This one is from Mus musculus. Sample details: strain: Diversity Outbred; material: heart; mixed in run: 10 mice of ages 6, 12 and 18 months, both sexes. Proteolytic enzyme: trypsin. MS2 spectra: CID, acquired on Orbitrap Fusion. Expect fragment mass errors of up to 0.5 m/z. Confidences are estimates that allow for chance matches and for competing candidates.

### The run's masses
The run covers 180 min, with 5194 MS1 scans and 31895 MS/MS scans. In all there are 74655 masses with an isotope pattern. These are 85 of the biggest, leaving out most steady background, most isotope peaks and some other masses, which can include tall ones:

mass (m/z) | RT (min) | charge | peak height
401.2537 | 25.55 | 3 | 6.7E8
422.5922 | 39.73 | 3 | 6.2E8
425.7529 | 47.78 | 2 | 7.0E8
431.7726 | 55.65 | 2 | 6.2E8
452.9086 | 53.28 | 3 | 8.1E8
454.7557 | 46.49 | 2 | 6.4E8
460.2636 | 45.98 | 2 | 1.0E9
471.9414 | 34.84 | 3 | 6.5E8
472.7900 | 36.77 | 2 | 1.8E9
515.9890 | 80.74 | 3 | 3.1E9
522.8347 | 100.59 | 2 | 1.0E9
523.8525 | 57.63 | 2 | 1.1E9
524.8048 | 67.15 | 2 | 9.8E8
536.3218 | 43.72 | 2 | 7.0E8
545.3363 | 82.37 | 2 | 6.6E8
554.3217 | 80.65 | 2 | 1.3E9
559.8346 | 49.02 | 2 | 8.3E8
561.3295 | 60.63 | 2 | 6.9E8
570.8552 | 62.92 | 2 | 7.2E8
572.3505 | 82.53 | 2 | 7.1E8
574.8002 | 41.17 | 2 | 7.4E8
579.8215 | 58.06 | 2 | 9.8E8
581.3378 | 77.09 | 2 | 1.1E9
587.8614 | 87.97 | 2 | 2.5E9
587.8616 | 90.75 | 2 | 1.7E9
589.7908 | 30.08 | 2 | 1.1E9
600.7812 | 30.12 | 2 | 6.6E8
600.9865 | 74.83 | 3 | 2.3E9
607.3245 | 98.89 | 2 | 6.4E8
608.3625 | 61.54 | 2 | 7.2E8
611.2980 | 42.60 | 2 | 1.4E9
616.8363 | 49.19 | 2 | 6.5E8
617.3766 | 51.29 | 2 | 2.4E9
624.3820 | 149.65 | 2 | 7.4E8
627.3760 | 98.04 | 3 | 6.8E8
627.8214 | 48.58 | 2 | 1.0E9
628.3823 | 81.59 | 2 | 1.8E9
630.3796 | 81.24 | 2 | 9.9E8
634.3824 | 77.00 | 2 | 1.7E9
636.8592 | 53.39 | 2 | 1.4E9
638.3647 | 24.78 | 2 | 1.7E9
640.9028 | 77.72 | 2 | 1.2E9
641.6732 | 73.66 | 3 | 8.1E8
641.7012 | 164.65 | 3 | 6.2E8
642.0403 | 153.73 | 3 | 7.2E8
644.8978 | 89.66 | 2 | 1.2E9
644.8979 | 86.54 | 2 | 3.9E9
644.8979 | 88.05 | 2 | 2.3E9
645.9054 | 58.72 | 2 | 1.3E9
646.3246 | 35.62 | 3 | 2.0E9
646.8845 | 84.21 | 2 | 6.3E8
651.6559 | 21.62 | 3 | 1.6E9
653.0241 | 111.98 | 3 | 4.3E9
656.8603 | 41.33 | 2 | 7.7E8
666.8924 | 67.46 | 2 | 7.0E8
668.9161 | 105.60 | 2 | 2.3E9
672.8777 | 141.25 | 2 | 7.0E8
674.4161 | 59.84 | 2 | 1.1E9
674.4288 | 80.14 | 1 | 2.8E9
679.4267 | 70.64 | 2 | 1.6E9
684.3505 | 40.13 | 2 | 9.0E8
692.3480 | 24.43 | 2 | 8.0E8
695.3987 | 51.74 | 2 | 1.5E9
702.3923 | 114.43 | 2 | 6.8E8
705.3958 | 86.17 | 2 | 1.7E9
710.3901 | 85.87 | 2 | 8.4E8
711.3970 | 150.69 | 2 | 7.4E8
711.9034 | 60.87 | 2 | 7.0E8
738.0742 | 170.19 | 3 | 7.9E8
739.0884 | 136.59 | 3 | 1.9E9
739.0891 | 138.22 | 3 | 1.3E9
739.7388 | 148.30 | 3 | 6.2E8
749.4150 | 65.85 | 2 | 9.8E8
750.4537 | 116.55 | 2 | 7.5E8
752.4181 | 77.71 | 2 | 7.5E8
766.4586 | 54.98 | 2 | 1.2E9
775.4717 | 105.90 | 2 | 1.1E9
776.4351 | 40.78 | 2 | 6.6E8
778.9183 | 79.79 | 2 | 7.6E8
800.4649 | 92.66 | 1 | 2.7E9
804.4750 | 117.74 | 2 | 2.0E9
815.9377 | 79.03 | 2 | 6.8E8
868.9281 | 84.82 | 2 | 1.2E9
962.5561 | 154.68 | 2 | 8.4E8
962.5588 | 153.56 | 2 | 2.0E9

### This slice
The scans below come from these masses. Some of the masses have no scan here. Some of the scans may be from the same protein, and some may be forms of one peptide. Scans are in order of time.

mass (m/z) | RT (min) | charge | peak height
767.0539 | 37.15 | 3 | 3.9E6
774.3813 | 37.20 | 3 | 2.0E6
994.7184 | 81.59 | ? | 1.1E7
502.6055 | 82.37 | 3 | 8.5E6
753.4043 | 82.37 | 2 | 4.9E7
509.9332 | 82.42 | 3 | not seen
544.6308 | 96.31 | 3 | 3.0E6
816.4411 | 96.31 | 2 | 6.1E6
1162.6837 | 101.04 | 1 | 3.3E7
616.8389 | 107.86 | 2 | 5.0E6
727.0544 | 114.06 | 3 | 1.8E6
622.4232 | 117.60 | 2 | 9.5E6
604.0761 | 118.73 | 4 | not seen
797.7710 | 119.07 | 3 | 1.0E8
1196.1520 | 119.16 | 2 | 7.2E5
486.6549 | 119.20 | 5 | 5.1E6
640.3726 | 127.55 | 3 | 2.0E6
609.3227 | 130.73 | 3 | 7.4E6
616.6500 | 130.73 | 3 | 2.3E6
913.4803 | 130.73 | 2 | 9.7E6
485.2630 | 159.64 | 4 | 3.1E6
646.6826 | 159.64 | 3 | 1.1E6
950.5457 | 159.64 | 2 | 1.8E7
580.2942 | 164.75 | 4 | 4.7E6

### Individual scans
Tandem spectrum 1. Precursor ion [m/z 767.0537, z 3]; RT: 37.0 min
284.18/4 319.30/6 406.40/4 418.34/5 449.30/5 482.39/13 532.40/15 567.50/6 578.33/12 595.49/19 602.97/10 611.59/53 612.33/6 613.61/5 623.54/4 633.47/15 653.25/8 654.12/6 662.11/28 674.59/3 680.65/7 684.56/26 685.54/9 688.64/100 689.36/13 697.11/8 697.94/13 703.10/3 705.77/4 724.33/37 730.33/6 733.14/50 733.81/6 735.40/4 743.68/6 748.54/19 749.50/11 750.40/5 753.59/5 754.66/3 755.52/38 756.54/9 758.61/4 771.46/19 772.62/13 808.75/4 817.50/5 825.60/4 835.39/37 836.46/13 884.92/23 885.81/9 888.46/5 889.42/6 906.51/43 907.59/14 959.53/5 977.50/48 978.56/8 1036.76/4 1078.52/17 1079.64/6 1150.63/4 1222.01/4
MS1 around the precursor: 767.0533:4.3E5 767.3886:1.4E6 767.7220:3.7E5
Suggested sequence: (tmt)-IQAAASPPANATAASDTNAGDR
Conf.: 99%
Source protein: Glycogen synthase kinase-3 beta (Gsk3b, Q9WV60)
Matched peaks:
418.34,y4
532.40,y5
595.49,b4-H2O
611.59,b11++
613.61,b4
633.47,y6
662.11,b12++
684.56,b5
685.54,b5 iso1
688.64,b13-H2O++
724.33,b14-H2O++
730.33,y7-H2O
733.14,b14++
748.54,y7
749.50,y7 iso1
753.59,b6-H2O
754.66,b6-H2O iso1
771.46,b6
808.75,y17++
817.50,y8-H2O
835.39,y8
836.46,y8 iso1
884.92,b17++
888.46,y9-H2O
889.42,y9-NH3
906.51,y9
907.59,y9 iso1
959.53,y10-H2O
977.50,y10
978.56,y10 iso1
1036.76,b9
1078.52,y11
1079.64,y11 iso1
1150.63,b10

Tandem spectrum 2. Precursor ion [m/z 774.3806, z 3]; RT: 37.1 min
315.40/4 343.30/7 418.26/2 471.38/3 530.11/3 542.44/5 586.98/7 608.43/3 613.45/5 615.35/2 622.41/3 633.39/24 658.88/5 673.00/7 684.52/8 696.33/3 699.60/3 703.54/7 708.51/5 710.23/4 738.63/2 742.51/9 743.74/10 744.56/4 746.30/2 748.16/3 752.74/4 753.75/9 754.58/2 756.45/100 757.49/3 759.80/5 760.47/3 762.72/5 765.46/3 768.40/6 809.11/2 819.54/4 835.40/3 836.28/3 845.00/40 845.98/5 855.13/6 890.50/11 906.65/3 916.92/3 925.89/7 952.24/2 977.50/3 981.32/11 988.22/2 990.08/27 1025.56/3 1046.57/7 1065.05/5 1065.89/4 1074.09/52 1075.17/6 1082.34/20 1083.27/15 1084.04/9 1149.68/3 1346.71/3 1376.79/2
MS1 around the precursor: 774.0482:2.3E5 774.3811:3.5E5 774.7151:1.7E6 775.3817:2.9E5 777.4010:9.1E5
Suggested sequence: none found

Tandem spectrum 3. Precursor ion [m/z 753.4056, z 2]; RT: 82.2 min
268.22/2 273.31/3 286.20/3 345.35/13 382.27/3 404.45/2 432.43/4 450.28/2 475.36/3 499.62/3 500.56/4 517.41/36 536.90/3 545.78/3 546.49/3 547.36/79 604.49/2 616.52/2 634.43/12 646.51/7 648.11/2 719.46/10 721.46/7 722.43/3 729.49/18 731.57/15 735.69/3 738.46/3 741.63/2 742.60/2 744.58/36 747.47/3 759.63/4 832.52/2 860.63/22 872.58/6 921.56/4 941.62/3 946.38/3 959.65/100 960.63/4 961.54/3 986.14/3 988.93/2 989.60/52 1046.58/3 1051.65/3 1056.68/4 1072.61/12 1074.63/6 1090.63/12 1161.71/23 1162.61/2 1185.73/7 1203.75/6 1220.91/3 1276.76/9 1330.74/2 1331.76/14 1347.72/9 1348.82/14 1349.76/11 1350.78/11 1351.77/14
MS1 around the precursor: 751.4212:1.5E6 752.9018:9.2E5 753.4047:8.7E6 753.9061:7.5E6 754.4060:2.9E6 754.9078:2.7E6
Suggested sequence: (tmt)-DSDSILETLQR
Conf.: 99%
Source protein: NADH dehydrogenase [ubiquinone] flavoprotein 2, mitochondrial (Ndufv2, Q9D6J6)
Matched peaks:
286.20,y2-NH3
345.35,b1
404.45,a2
432.43,b2
517.41,y4
547.36,b3
634.43,b4
646.51,y5
719.46,a5
729.49,b5-H2O
742.60,y6-NH3
744.58,precursor-H2O++
747.47,b5
759.63,y6
832.52,a6
860.63,b6
872.58,y7
941.62,y8-H2O
959.65,y8
960.63,y8 iso1
989.60,b7
1056.68,y9-H2O
1072.61,b8-H2O
1074.63,y9
1090.63,b8
1161.71,y10
1162.61,y10 iso1
1185.73,b9-H2O
1203.75,b9
1331.76,b10

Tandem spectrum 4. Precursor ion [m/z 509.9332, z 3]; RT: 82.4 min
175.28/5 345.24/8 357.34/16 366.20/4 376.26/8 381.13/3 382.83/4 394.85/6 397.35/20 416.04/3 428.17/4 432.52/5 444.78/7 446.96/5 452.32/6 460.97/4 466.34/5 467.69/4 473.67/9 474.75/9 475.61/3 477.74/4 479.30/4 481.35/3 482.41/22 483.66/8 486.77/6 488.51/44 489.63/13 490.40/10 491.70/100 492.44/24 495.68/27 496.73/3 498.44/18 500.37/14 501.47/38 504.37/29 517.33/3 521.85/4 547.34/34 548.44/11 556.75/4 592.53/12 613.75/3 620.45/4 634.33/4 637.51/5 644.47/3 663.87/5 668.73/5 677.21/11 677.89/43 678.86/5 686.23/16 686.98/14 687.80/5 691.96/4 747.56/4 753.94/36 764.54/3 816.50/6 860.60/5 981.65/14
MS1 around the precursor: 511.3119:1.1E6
Relative to scan 3, the neutral mass is about 21.98 Da heavier. Recurring here: scan 3's b1, b3, b4, b5, b6 and y4. Shifted by that mass: scan 3's y8 to 981.65.
Suggested sequence: (tmt)-DSDSILETLQR, carrying a sodium ion in place of a proton (+21.982 Da) at an undetermined site
Conf.: 90%
Source protein: NADH dehydrogenase [ubiquinone] flavoprotein 2, mitochondrial (Ndufv2, Q9D6J6)
Matched peaks:
175.28,y1
345.24,b1
482.41,y8-H2O++
491.70,y8++
500.37,y4-NH3
504.37,precursor-H2O+++
517.33,y4
547.34,b3
548.44,b3 iso1
592.53,y10++
634.33,b4
677.21,b10++
747.56,b5
860.60,b6
981.65,y8

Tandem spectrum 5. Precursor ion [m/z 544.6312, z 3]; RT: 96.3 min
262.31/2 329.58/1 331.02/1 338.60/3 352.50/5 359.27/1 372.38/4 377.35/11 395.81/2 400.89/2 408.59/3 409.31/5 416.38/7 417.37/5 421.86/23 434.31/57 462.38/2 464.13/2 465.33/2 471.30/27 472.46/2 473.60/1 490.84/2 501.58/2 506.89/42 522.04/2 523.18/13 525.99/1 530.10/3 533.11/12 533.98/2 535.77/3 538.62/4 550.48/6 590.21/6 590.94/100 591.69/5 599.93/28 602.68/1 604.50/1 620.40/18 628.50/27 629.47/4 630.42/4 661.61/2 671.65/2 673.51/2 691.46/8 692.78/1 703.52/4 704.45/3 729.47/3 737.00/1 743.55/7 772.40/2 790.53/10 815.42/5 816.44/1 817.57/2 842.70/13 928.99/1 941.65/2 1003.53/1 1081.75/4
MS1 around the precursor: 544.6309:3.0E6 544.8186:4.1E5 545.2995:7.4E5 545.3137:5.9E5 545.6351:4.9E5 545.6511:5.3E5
Suggested sequence: (tmt)-DGVELVVASVGDSR
Conf.: 99%
Source protein: Protein phosphatase Mn(2+)-dependent 1K (Ppm1k, Q8BXN7)
Matched peaks:
377.35,y3
416.38,y4-H2O
421.86,b6++
434.31,y4
471.30,b7++
506.89,b8++
550.48,b9++
590.94,b10-H2O++
599.93,b10++
620.40,y6
628.50,b11++
673.51,y7-H2O
691.46,y7
729.47,b13++
743.55,b5
790.53,y8
842.70,b6
941.65,b7
1081.75,b9-H2O

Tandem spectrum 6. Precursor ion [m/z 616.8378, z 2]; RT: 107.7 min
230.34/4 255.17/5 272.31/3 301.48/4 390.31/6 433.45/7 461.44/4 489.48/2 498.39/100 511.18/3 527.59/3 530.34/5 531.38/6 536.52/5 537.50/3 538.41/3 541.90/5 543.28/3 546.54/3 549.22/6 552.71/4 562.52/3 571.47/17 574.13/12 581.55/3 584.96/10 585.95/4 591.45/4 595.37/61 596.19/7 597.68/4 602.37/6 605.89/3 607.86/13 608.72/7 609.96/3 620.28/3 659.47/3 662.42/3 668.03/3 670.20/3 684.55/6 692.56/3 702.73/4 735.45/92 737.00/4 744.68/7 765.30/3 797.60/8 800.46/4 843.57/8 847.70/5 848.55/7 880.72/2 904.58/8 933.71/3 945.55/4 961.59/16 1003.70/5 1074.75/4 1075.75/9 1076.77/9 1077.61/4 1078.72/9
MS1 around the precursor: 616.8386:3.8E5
Suggested sequence: (tmt)-C(cam)VMDLLPR
Conf.: 99%
Source protein: Protein phosphatase Mn(2+)-dependent 1K (Ppm1k, Q8BXN7)
Matched peaks:
272.31,y2
390.31,b1
461.44,a2
489.48,b2
498.39,y4
602.37,b3-H2O
607.86,precursor-H2O++
735.45,b4
843.57,y7
848.55,b5
961.59,b6

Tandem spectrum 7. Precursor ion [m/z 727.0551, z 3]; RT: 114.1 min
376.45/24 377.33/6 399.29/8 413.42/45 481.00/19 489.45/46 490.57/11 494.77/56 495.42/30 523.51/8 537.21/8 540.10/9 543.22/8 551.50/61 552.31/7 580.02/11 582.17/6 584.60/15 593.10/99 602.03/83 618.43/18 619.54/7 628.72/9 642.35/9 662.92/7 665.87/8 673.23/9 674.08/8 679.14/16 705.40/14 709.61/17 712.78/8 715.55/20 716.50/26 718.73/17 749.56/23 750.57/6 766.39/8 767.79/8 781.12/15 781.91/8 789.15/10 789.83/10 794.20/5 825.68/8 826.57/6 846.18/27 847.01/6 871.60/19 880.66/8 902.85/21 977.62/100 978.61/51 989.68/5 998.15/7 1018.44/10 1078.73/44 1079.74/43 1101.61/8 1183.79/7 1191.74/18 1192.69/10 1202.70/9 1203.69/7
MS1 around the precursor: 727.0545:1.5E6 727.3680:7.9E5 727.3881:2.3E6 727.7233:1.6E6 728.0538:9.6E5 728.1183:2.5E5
Suggested sequence: (tmt)-IC(cam)ANHYITPMMELK(tmt)
Conf.: 99%
Source protein: Ran-specific GTPase-activating protein (Ranbp1, P34022)
Matched peaks:
376.45,y1
377.33,y1 iso1
413.42,b5++
489.45,y2
490.57,y2 iso1
494.77,b6++
540.10,y7++
551.50,b7++
593.10,b8-H2O++
602.03,b8++
618.43,y3
619.54,y3 iso1
749.56,y4
750.57,y4 iso1
825.68,b5
846.18,b12++
880.66,y5
902.85,b13++
977.62,y6
978.61,y6 iso1
1078.73,y7
1101.61,b7
1191.74,y8
1192.69,y8 iso1
1202.70,b8
1203.69,b8 iso1

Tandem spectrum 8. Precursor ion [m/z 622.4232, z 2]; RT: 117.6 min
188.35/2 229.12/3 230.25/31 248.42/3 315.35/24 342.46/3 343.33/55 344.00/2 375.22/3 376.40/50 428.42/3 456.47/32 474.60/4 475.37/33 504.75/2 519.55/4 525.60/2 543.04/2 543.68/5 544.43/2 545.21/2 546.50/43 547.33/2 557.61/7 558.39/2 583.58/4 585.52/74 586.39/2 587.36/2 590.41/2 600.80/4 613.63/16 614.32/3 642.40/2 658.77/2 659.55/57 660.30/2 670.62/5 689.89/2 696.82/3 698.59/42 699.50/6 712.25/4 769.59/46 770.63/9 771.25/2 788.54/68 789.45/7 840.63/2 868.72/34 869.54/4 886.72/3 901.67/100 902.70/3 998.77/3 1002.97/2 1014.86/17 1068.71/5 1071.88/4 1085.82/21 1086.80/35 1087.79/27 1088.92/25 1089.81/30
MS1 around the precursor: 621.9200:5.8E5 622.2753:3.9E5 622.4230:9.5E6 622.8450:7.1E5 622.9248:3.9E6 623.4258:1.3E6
Suggested sequence: (tmt)-IIELAVK(tmt)
Conf.: 99%
Source protein: Oxidoreductase NAD-binding domain-containing protein 1 (Oxnad1, Q8VE38)
Matched peaks:
315.35,a1
343.33,b1
376.40,y1
428.42,a2
456.47,b2
475.37,y2
546.50,y3
547.33,y3 iso1
557.61,a3
585.52,b3
586.39,b3 iso1
613.63,precursor-H2O++
659.55,y4
670.62,a4
698.59,b4
699.50,b4 iso1
769.59,b5
788.54,y5
789.45,y5 iso1
840.63,a6
868.72,b6
869.54,b6 iso1
901.67,y6
902.70,y6 iso1

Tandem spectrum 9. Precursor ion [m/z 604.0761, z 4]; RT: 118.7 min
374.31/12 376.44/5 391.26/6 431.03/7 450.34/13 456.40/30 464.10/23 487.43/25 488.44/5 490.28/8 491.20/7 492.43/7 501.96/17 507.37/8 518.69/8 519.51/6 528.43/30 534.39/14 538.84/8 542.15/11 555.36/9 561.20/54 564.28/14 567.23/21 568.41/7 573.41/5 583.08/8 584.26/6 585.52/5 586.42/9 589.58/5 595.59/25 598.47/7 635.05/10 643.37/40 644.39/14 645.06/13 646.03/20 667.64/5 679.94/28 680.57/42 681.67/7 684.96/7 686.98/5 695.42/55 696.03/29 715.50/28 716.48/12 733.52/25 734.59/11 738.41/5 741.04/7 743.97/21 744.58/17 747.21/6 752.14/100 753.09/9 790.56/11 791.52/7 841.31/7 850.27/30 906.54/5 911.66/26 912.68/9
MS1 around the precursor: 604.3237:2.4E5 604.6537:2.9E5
Suggested sequence: unknown

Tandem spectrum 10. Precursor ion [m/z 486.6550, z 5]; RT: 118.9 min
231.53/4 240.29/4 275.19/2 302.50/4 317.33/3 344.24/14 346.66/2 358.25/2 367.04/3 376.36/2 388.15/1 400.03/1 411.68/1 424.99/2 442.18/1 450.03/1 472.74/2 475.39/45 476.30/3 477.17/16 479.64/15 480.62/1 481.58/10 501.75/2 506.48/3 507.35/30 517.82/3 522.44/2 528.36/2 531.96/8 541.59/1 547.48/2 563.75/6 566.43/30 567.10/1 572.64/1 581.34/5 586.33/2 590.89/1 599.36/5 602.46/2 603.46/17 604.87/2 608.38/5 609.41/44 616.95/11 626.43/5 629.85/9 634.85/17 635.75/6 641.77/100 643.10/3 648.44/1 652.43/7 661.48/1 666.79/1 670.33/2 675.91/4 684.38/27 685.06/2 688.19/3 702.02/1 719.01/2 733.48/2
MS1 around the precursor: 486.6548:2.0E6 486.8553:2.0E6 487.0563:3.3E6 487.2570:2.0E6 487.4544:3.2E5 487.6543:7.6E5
Suggested sequence: unidentified

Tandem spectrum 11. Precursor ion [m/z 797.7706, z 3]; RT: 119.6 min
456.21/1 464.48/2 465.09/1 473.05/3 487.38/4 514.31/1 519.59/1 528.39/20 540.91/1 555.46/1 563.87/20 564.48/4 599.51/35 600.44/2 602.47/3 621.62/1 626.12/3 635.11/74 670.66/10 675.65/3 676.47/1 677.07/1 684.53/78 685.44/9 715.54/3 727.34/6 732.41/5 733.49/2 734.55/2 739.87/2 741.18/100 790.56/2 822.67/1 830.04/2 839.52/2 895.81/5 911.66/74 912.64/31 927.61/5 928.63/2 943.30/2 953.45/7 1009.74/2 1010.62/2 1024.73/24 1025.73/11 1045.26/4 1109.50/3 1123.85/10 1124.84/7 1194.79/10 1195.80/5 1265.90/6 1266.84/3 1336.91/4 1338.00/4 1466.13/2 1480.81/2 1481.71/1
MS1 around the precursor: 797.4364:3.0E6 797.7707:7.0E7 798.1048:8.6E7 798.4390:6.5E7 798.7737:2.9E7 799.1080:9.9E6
Suggested sequence: (tmt)-NYPEGHQAAAVLPVLDLAQR
Conf.: 99%
Source protein: NADH dehydrogenase [ubiquinone] flavoprotein 2, mitochondrial (Ndufv2, Q9D6J6)
Matched peaks:
487.38,y4
528.39,b7++
563.87,b8++
599.51,b9++
602.47,y5
626.12,b10-H2O++
635.11,b10++
675.65,b11-H2O++
684.53,b11++
715.54,y6
741.18,b12++
895.81,b15++
911.66,y8
912.64,y8 iso1
927.61,b6
928.63,b6 iso1
1024.73,y9
1025.73,y9 iso1
1045.26,b18++
1123.85,y10
1124.84,y10 iso1
1194.79,y11
1195.80,y11 iso1
1265.90,y12
1266.84,y12 iso1
1336.91,y13

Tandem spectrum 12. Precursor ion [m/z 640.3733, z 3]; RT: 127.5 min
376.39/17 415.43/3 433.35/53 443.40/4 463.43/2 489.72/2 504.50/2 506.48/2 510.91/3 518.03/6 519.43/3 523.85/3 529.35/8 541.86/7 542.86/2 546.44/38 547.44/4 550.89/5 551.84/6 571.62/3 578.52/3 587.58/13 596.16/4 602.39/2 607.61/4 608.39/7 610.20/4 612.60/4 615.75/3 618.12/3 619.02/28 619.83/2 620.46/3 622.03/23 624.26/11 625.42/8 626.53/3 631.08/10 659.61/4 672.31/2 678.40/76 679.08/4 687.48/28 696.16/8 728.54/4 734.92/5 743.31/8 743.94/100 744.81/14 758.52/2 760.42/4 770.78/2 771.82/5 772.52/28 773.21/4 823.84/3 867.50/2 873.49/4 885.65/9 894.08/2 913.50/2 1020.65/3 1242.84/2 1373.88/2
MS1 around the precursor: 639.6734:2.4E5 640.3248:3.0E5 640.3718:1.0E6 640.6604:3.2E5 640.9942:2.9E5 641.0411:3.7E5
Suggested sequence: (tmt)-ISLENVGC(cam)ASLIGK(tmt)
Conf.: 99%
Source protein: Protein phosphatase Mn(2+)-dependent 1K (Ppm1k, Q8BXN7)
Matched peaks:
376.39,y1
433.35,y2
518.03,y8++
546.44,y3
547.44,y3 iso1
551.84,b8++
587.58,b9++
622.03,b10-H2O++
624.26,y10++
631.08,b10++
659.61,y4
678.40,b11-H2O++
687.48,b11++
728.54,y5-H2O
743.94,b12++
772.52,b13++
867.50,b6-H2O
885.65,b6
1373.88,b11

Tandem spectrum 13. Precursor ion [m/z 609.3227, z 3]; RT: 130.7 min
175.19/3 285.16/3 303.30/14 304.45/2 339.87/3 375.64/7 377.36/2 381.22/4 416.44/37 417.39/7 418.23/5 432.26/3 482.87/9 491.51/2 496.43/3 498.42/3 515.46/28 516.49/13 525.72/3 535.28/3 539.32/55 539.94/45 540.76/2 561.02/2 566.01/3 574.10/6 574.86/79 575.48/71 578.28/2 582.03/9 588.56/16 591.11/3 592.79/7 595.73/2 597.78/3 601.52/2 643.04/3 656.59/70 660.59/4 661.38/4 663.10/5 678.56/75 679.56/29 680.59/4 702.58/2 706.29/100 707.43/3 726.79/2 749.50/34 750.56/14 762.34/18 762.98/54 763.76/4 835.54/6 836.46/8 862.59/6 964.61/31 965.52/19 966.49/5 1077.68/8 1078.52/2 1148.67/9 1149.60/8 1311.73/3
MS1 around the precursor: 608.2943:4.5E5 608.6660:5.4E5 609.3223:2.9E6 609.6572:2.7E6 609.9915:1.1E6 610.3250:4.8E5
Suggested sequence: (tmt)-FVDDEELAYVIQR
Conf.: 99%
Source protein: Ubiquinone biosynthesis protein COQ4 homolog, mitochondrial (Coq4, Q8BGB8)
Matched peaks:
175.19,y1
303.30,y2
339.87,y5++
377.36,b1
416.44,y3
417.39,y3 iso1
482.87,b6++
496.43,y8++
498.42,y4-NH3
515.46,y4
516.49,y4 iso1
539.32,b7++
561.02,y9++
566.01,b8-H2O++
574.86,b8++
656.59,b9++
660.59,y5-H2O
678.56,y5
679.56,y5 iso1
706.29,b10++
749.50,y6
750.56,y6 iso1
762.34,b11++
835.54,b5
862.59,y7
964.61,b6
965.52,b6 iso1
1077.68,b7
1078.52,b7 iso1
1148.67,b8
1149.60,b8 iso1
1311.73,b9

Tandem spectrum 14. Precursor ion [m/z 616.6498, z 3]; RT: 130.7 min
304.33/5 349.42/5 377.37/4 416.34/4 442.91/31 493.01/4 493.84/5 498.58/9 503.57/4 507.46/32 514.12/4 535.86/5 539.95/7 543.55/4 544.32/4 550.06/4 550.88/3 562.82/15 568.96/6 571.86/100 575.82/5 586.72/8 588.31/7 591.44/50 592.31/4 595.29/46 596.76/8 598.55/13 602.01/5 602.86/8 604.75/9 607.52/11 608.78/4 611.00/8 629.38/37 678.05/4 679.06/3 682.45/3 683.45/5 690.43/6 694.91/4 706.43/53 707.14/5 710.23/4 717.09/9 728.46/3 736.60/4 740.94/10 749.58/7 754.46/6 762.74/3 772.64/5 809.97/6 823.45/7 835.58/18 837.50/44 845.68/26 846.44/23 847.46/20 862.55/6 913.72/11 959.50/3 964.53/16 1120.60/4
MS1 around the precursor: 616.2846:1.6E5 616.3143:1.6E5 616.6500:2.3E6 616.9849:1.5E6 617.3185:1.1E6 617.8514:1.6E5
Relative to scan 13, the neutral mass is about 21.98 Da heavier. Shared peaks include that scan's b1, b5, y3, y6 and y7. Moved by the same mass, divided by the ion's charge: scan 13's b6++ to 493.84, b10++ to 717.09, y8++ to 507.46, y9++ to 571.86.
Suggested sequence: (tmt)-FVDDEELAYVIQR plus a sodium ion in place of a proton (+21.982 Da), site not determined
Conf.: 90%
Source protein: Ubiquinone biosynthesis protein COQ4 homolog, mitochondrial (Coq4, Q8BGB8)
Matched peaks:
377.37,b1
416.34,y3
493.84,b6++
498.58,y8-H2O++ or y4-NH3
507.46,y8++
562.82,y9-H2O++
571.86,y9++
591.44,b3
592.31,b3 iso1
611.00,precursor-H2O+++
629.38,y10++
706.43,b4
717.09,b10++
736.60,y12++
749.58,y6
835.58,b5
837.50,b12++
862.55,y7

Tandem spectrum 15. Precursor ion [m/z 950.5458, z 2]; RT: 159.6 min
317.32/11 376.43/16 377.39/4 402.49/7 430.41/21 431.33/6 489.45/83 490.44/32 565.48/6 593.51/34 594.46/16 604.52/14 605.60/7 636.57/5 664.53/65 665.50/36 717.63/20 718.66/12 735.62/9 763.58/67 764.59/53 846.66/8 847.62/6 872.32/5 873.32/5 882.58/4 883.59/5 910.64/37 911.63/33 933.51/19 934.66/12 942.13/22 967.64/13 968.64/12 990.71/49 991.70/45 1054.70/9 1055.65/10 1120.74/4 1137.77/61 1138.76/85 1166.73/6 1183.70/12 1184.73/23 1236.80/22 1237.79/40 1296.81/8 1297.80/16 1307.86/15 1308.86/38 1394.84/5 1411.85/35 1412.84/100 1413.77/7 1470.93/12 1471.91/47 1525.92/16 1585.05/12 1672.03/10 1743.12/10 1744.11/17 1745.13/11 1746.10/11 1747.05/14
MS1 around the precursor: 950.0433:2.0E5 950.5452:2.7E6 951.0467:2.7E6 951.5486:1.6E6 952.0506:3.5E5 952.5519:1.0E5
Suggested sequence: (tmt)-SIYAVFGSEIDLK(tmt)
Conf.: 99%
Source protein: Platelet glycoprotein 4 (Cd36, Q08857)
Matched peaks:
317.32,b1
376.43,y1
377.39,y1 iso1
402.49,a2
430.41,b2
431.33,b2 iso1
489.45,y2
490.44,y2 iso1
565.48,a3
593.51,b3
594.46,b3 iso1
604.52,y3
605.60,y3 iso1
636.57,a4
664.53,b4
665.50,b4 iso1
717.63,y4
718.66,y4 iso1
735.62,a5
763.58,b5
846.66,y5
882.58,a6
910.64,b6
933.51,y6
934.66,y6 iso1
967.64,b7
990.71,y7
1054.70,b8
1120.74,y8-NH3
1137.77,y8
1166.73,b9-NH3
1183.70,b9
1236.80,y9
1296.81,b10
1307.86,y10
1394.84,b11-NH3
1411.85,b11
1470.93,y11

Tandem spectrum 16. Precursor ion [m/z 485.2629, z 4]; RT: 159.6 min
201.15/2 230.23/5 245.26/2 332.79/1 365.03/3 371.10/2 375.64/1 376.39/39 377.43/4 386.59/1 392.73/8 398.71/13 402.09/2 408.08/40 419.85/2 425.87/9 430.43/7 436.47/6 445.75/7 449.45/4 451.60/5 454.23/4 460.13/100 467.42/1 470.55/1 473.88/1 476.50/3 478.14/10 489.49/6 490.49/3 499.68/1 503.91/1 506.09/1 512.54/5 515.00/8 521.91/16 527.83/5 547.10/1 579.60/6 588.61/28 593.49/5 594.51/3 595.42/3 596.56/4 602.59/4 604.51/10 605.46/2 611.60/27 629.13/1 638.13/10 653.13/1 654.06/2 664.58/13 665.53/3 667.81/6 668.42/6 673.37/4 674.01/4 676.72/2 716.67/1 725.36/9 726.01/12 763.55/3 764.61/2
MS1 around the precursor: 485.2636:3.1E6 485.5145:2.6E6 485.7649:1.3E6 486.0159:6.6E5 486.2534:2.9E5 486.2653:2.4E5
Against scan 15, this peptide measures about 37.95 Da heavier. Recurring here: scan 15's b2, b3, b5, y1, y2 and y3.
Suggested sequence: (tmt)-SIYAVFGSEIDLK(tmt) with a calcium ion in place of two protons (+37.947 Da); the site is not settled
Conf.: 90%
Source protein: Platelet glycoprotein 4 (Cd36, Q08857)
Matched peaks:
376.39,y1
377.43,y1 iso1
430.43,b2
489.49,y2
515.00,y7++
588.61,y8++
593.49,b3
604.51,y3
605.46,y3 iso1
611.60,b9++
638.13,y9++
664.58,b4 or y10-H2O++
673.37,y10++
725.36,b11++
763.55,b5

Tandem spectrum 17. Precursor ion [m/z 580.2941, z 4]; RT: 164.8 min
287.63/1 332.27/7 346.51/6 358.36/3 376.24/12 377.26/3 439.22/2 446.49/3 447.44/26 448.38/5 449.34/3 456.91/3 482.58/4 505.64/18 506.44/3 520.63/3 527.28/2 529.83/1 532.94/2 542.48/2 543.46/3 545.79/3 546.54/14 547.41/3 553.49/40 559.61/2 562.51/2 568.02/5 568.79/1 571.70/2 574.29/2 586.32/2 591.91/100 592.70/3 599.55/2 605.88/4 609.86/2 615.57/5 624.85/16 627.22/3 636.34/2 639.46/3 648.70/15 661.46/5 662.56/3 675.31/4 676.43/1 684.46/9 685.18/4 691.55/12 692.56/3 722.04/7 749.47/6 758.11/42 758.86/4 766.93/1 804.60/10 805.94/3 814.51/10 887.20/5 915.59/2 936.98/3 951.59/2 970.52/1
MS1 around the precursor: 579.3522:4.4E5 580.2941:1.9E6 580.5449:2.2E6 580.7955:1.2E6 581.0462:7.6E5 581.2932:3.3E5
Suggested sequence: (tmt)-QFWIFDVQNPDDVAK(tmt) with a calcium ion in place of two protons (+37.947 Da) (unlocalised)
Conf.: 90%
Source protein: Platelet glycoprotein 4 (Cd36, Q08857)
Matched peaks:
376.24,y1
377.26,y1 iso1
447.44,y2
448.38,y2 iso1
546.54,y3
547.41,y3 iso1
661.46,y4
684.46,y10++
691.55,b3
692.56,b3 iso1
758.11,y11++
804.60,b4
814.51,y5

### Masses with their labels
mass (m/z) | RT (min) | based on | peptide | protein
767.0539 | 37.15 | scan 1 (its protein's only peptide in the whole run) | (tmt)-IQAAASPPANATAASDTNAGDR | Gsk3b (rests on one peptide)
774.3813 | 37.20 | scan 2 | no label | -
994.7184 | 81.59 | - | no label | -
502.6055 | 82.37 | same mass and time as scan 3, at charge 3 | (tmt)-DSDSILETLQR | Ndufv2
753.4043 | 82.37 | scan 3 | (tmt)-DSDSILETLQR | Ndufv2
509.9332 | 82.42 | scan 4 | (tmt)-DSDSILETLQR, carrying a sodium ion in place of a proton (+21.982 Da) at an undetermined site | Ndufv2
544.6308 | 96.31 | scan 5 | (tmt)-DGVELVVASVGDSR | Ppm1k
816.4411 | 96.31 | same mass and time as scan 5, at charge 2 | (tmt)-DGVELVVASVGDSR | Ppm1k
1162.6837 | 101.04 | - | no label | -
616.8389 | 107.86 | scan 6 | (tmt)-C(cam)VMDLLPR | Ppm1k
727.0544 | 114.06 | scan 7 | (tmt)-IC(cam)ANHYITPMMELK(tmt) | Ranbp1
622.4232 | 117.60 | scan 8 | (tmt)-IIELAVK(tmt) | Oxnad1
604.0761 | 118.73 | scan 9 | no label | -
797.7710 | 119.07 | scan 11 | (tmt)-NYPEGHQAAAVLPVLDLAQR | Ndufv2
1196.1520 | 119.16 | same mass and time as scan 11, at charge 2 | (tmt)-NYPEGHQAAAVLPVLDLAQR | Ndufv2
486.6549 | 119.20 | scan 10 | no label | -
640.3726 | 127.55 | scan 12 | (tmt)-ISLENVGC(cam)ASLIGK(tmt) | Ppm1k
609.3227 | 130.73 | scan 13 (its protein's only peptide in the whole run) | (tmt)-FVDDEELAYVIQR | Coq4 (rests on one peptide)
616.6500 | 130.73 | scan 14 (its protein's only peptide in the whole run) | (tmt)-FVDDEELAYVIQR, carrying a sodium ion in place of a proton (+21.982 Da) at an undetermined site | Coq4 (rests on one peptide)
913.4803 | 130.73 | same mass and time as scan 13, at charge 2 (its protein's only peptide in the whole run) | (tmt)-FVDDEELAYVIQR | Coq4 (rests on one peptide)
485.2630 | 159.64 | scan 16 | (tmt)-SIYAVFGSEIDLK(tmt), carrying a calcium ion in place of two protons (+37.947 Da) at an undetermined site | Cd36
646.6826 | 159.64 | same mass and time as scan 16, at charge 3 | (tmt)-SIYAVFGSEIDLK(tmt) + a calcium ion in place of two protons (+37.947 Da) (site open) | Cd36
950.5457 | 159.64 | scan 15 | (tmt)-SIYAVFGSEIDLK(tmt) | Cd36
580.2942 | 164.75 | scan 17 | (tmt)-QFWIFDVQNPDDVAK(tmt) and a calcium ion in place of two protons (+37.947 Da), position not fixed by the fragments | Cd36

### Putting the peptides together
- Scans 3, 4 and 11: 2 peptides of NADH dehydrogenase [ubiquinone] flavoprotein 2, mitochondrial (Ndufv2, Q9D6J6). These scans cover residues 68-87 and 143-153 of its 248 residues.
- Scans 5, 6 and 12: 3 peptides of Protein phosphatase Mn(2+)-dependent 1K (Ppm1k, Q8BXN7). These scans cover residues 90-103, 145-152 and 197-210 of its 372 residues.
- Scans 15, 16 and 17: 2 peptides of Platelet glycoprotein 4 (Cd36, Q08857). These scans cover residues 64-78 and 274-286 of its 472 residues.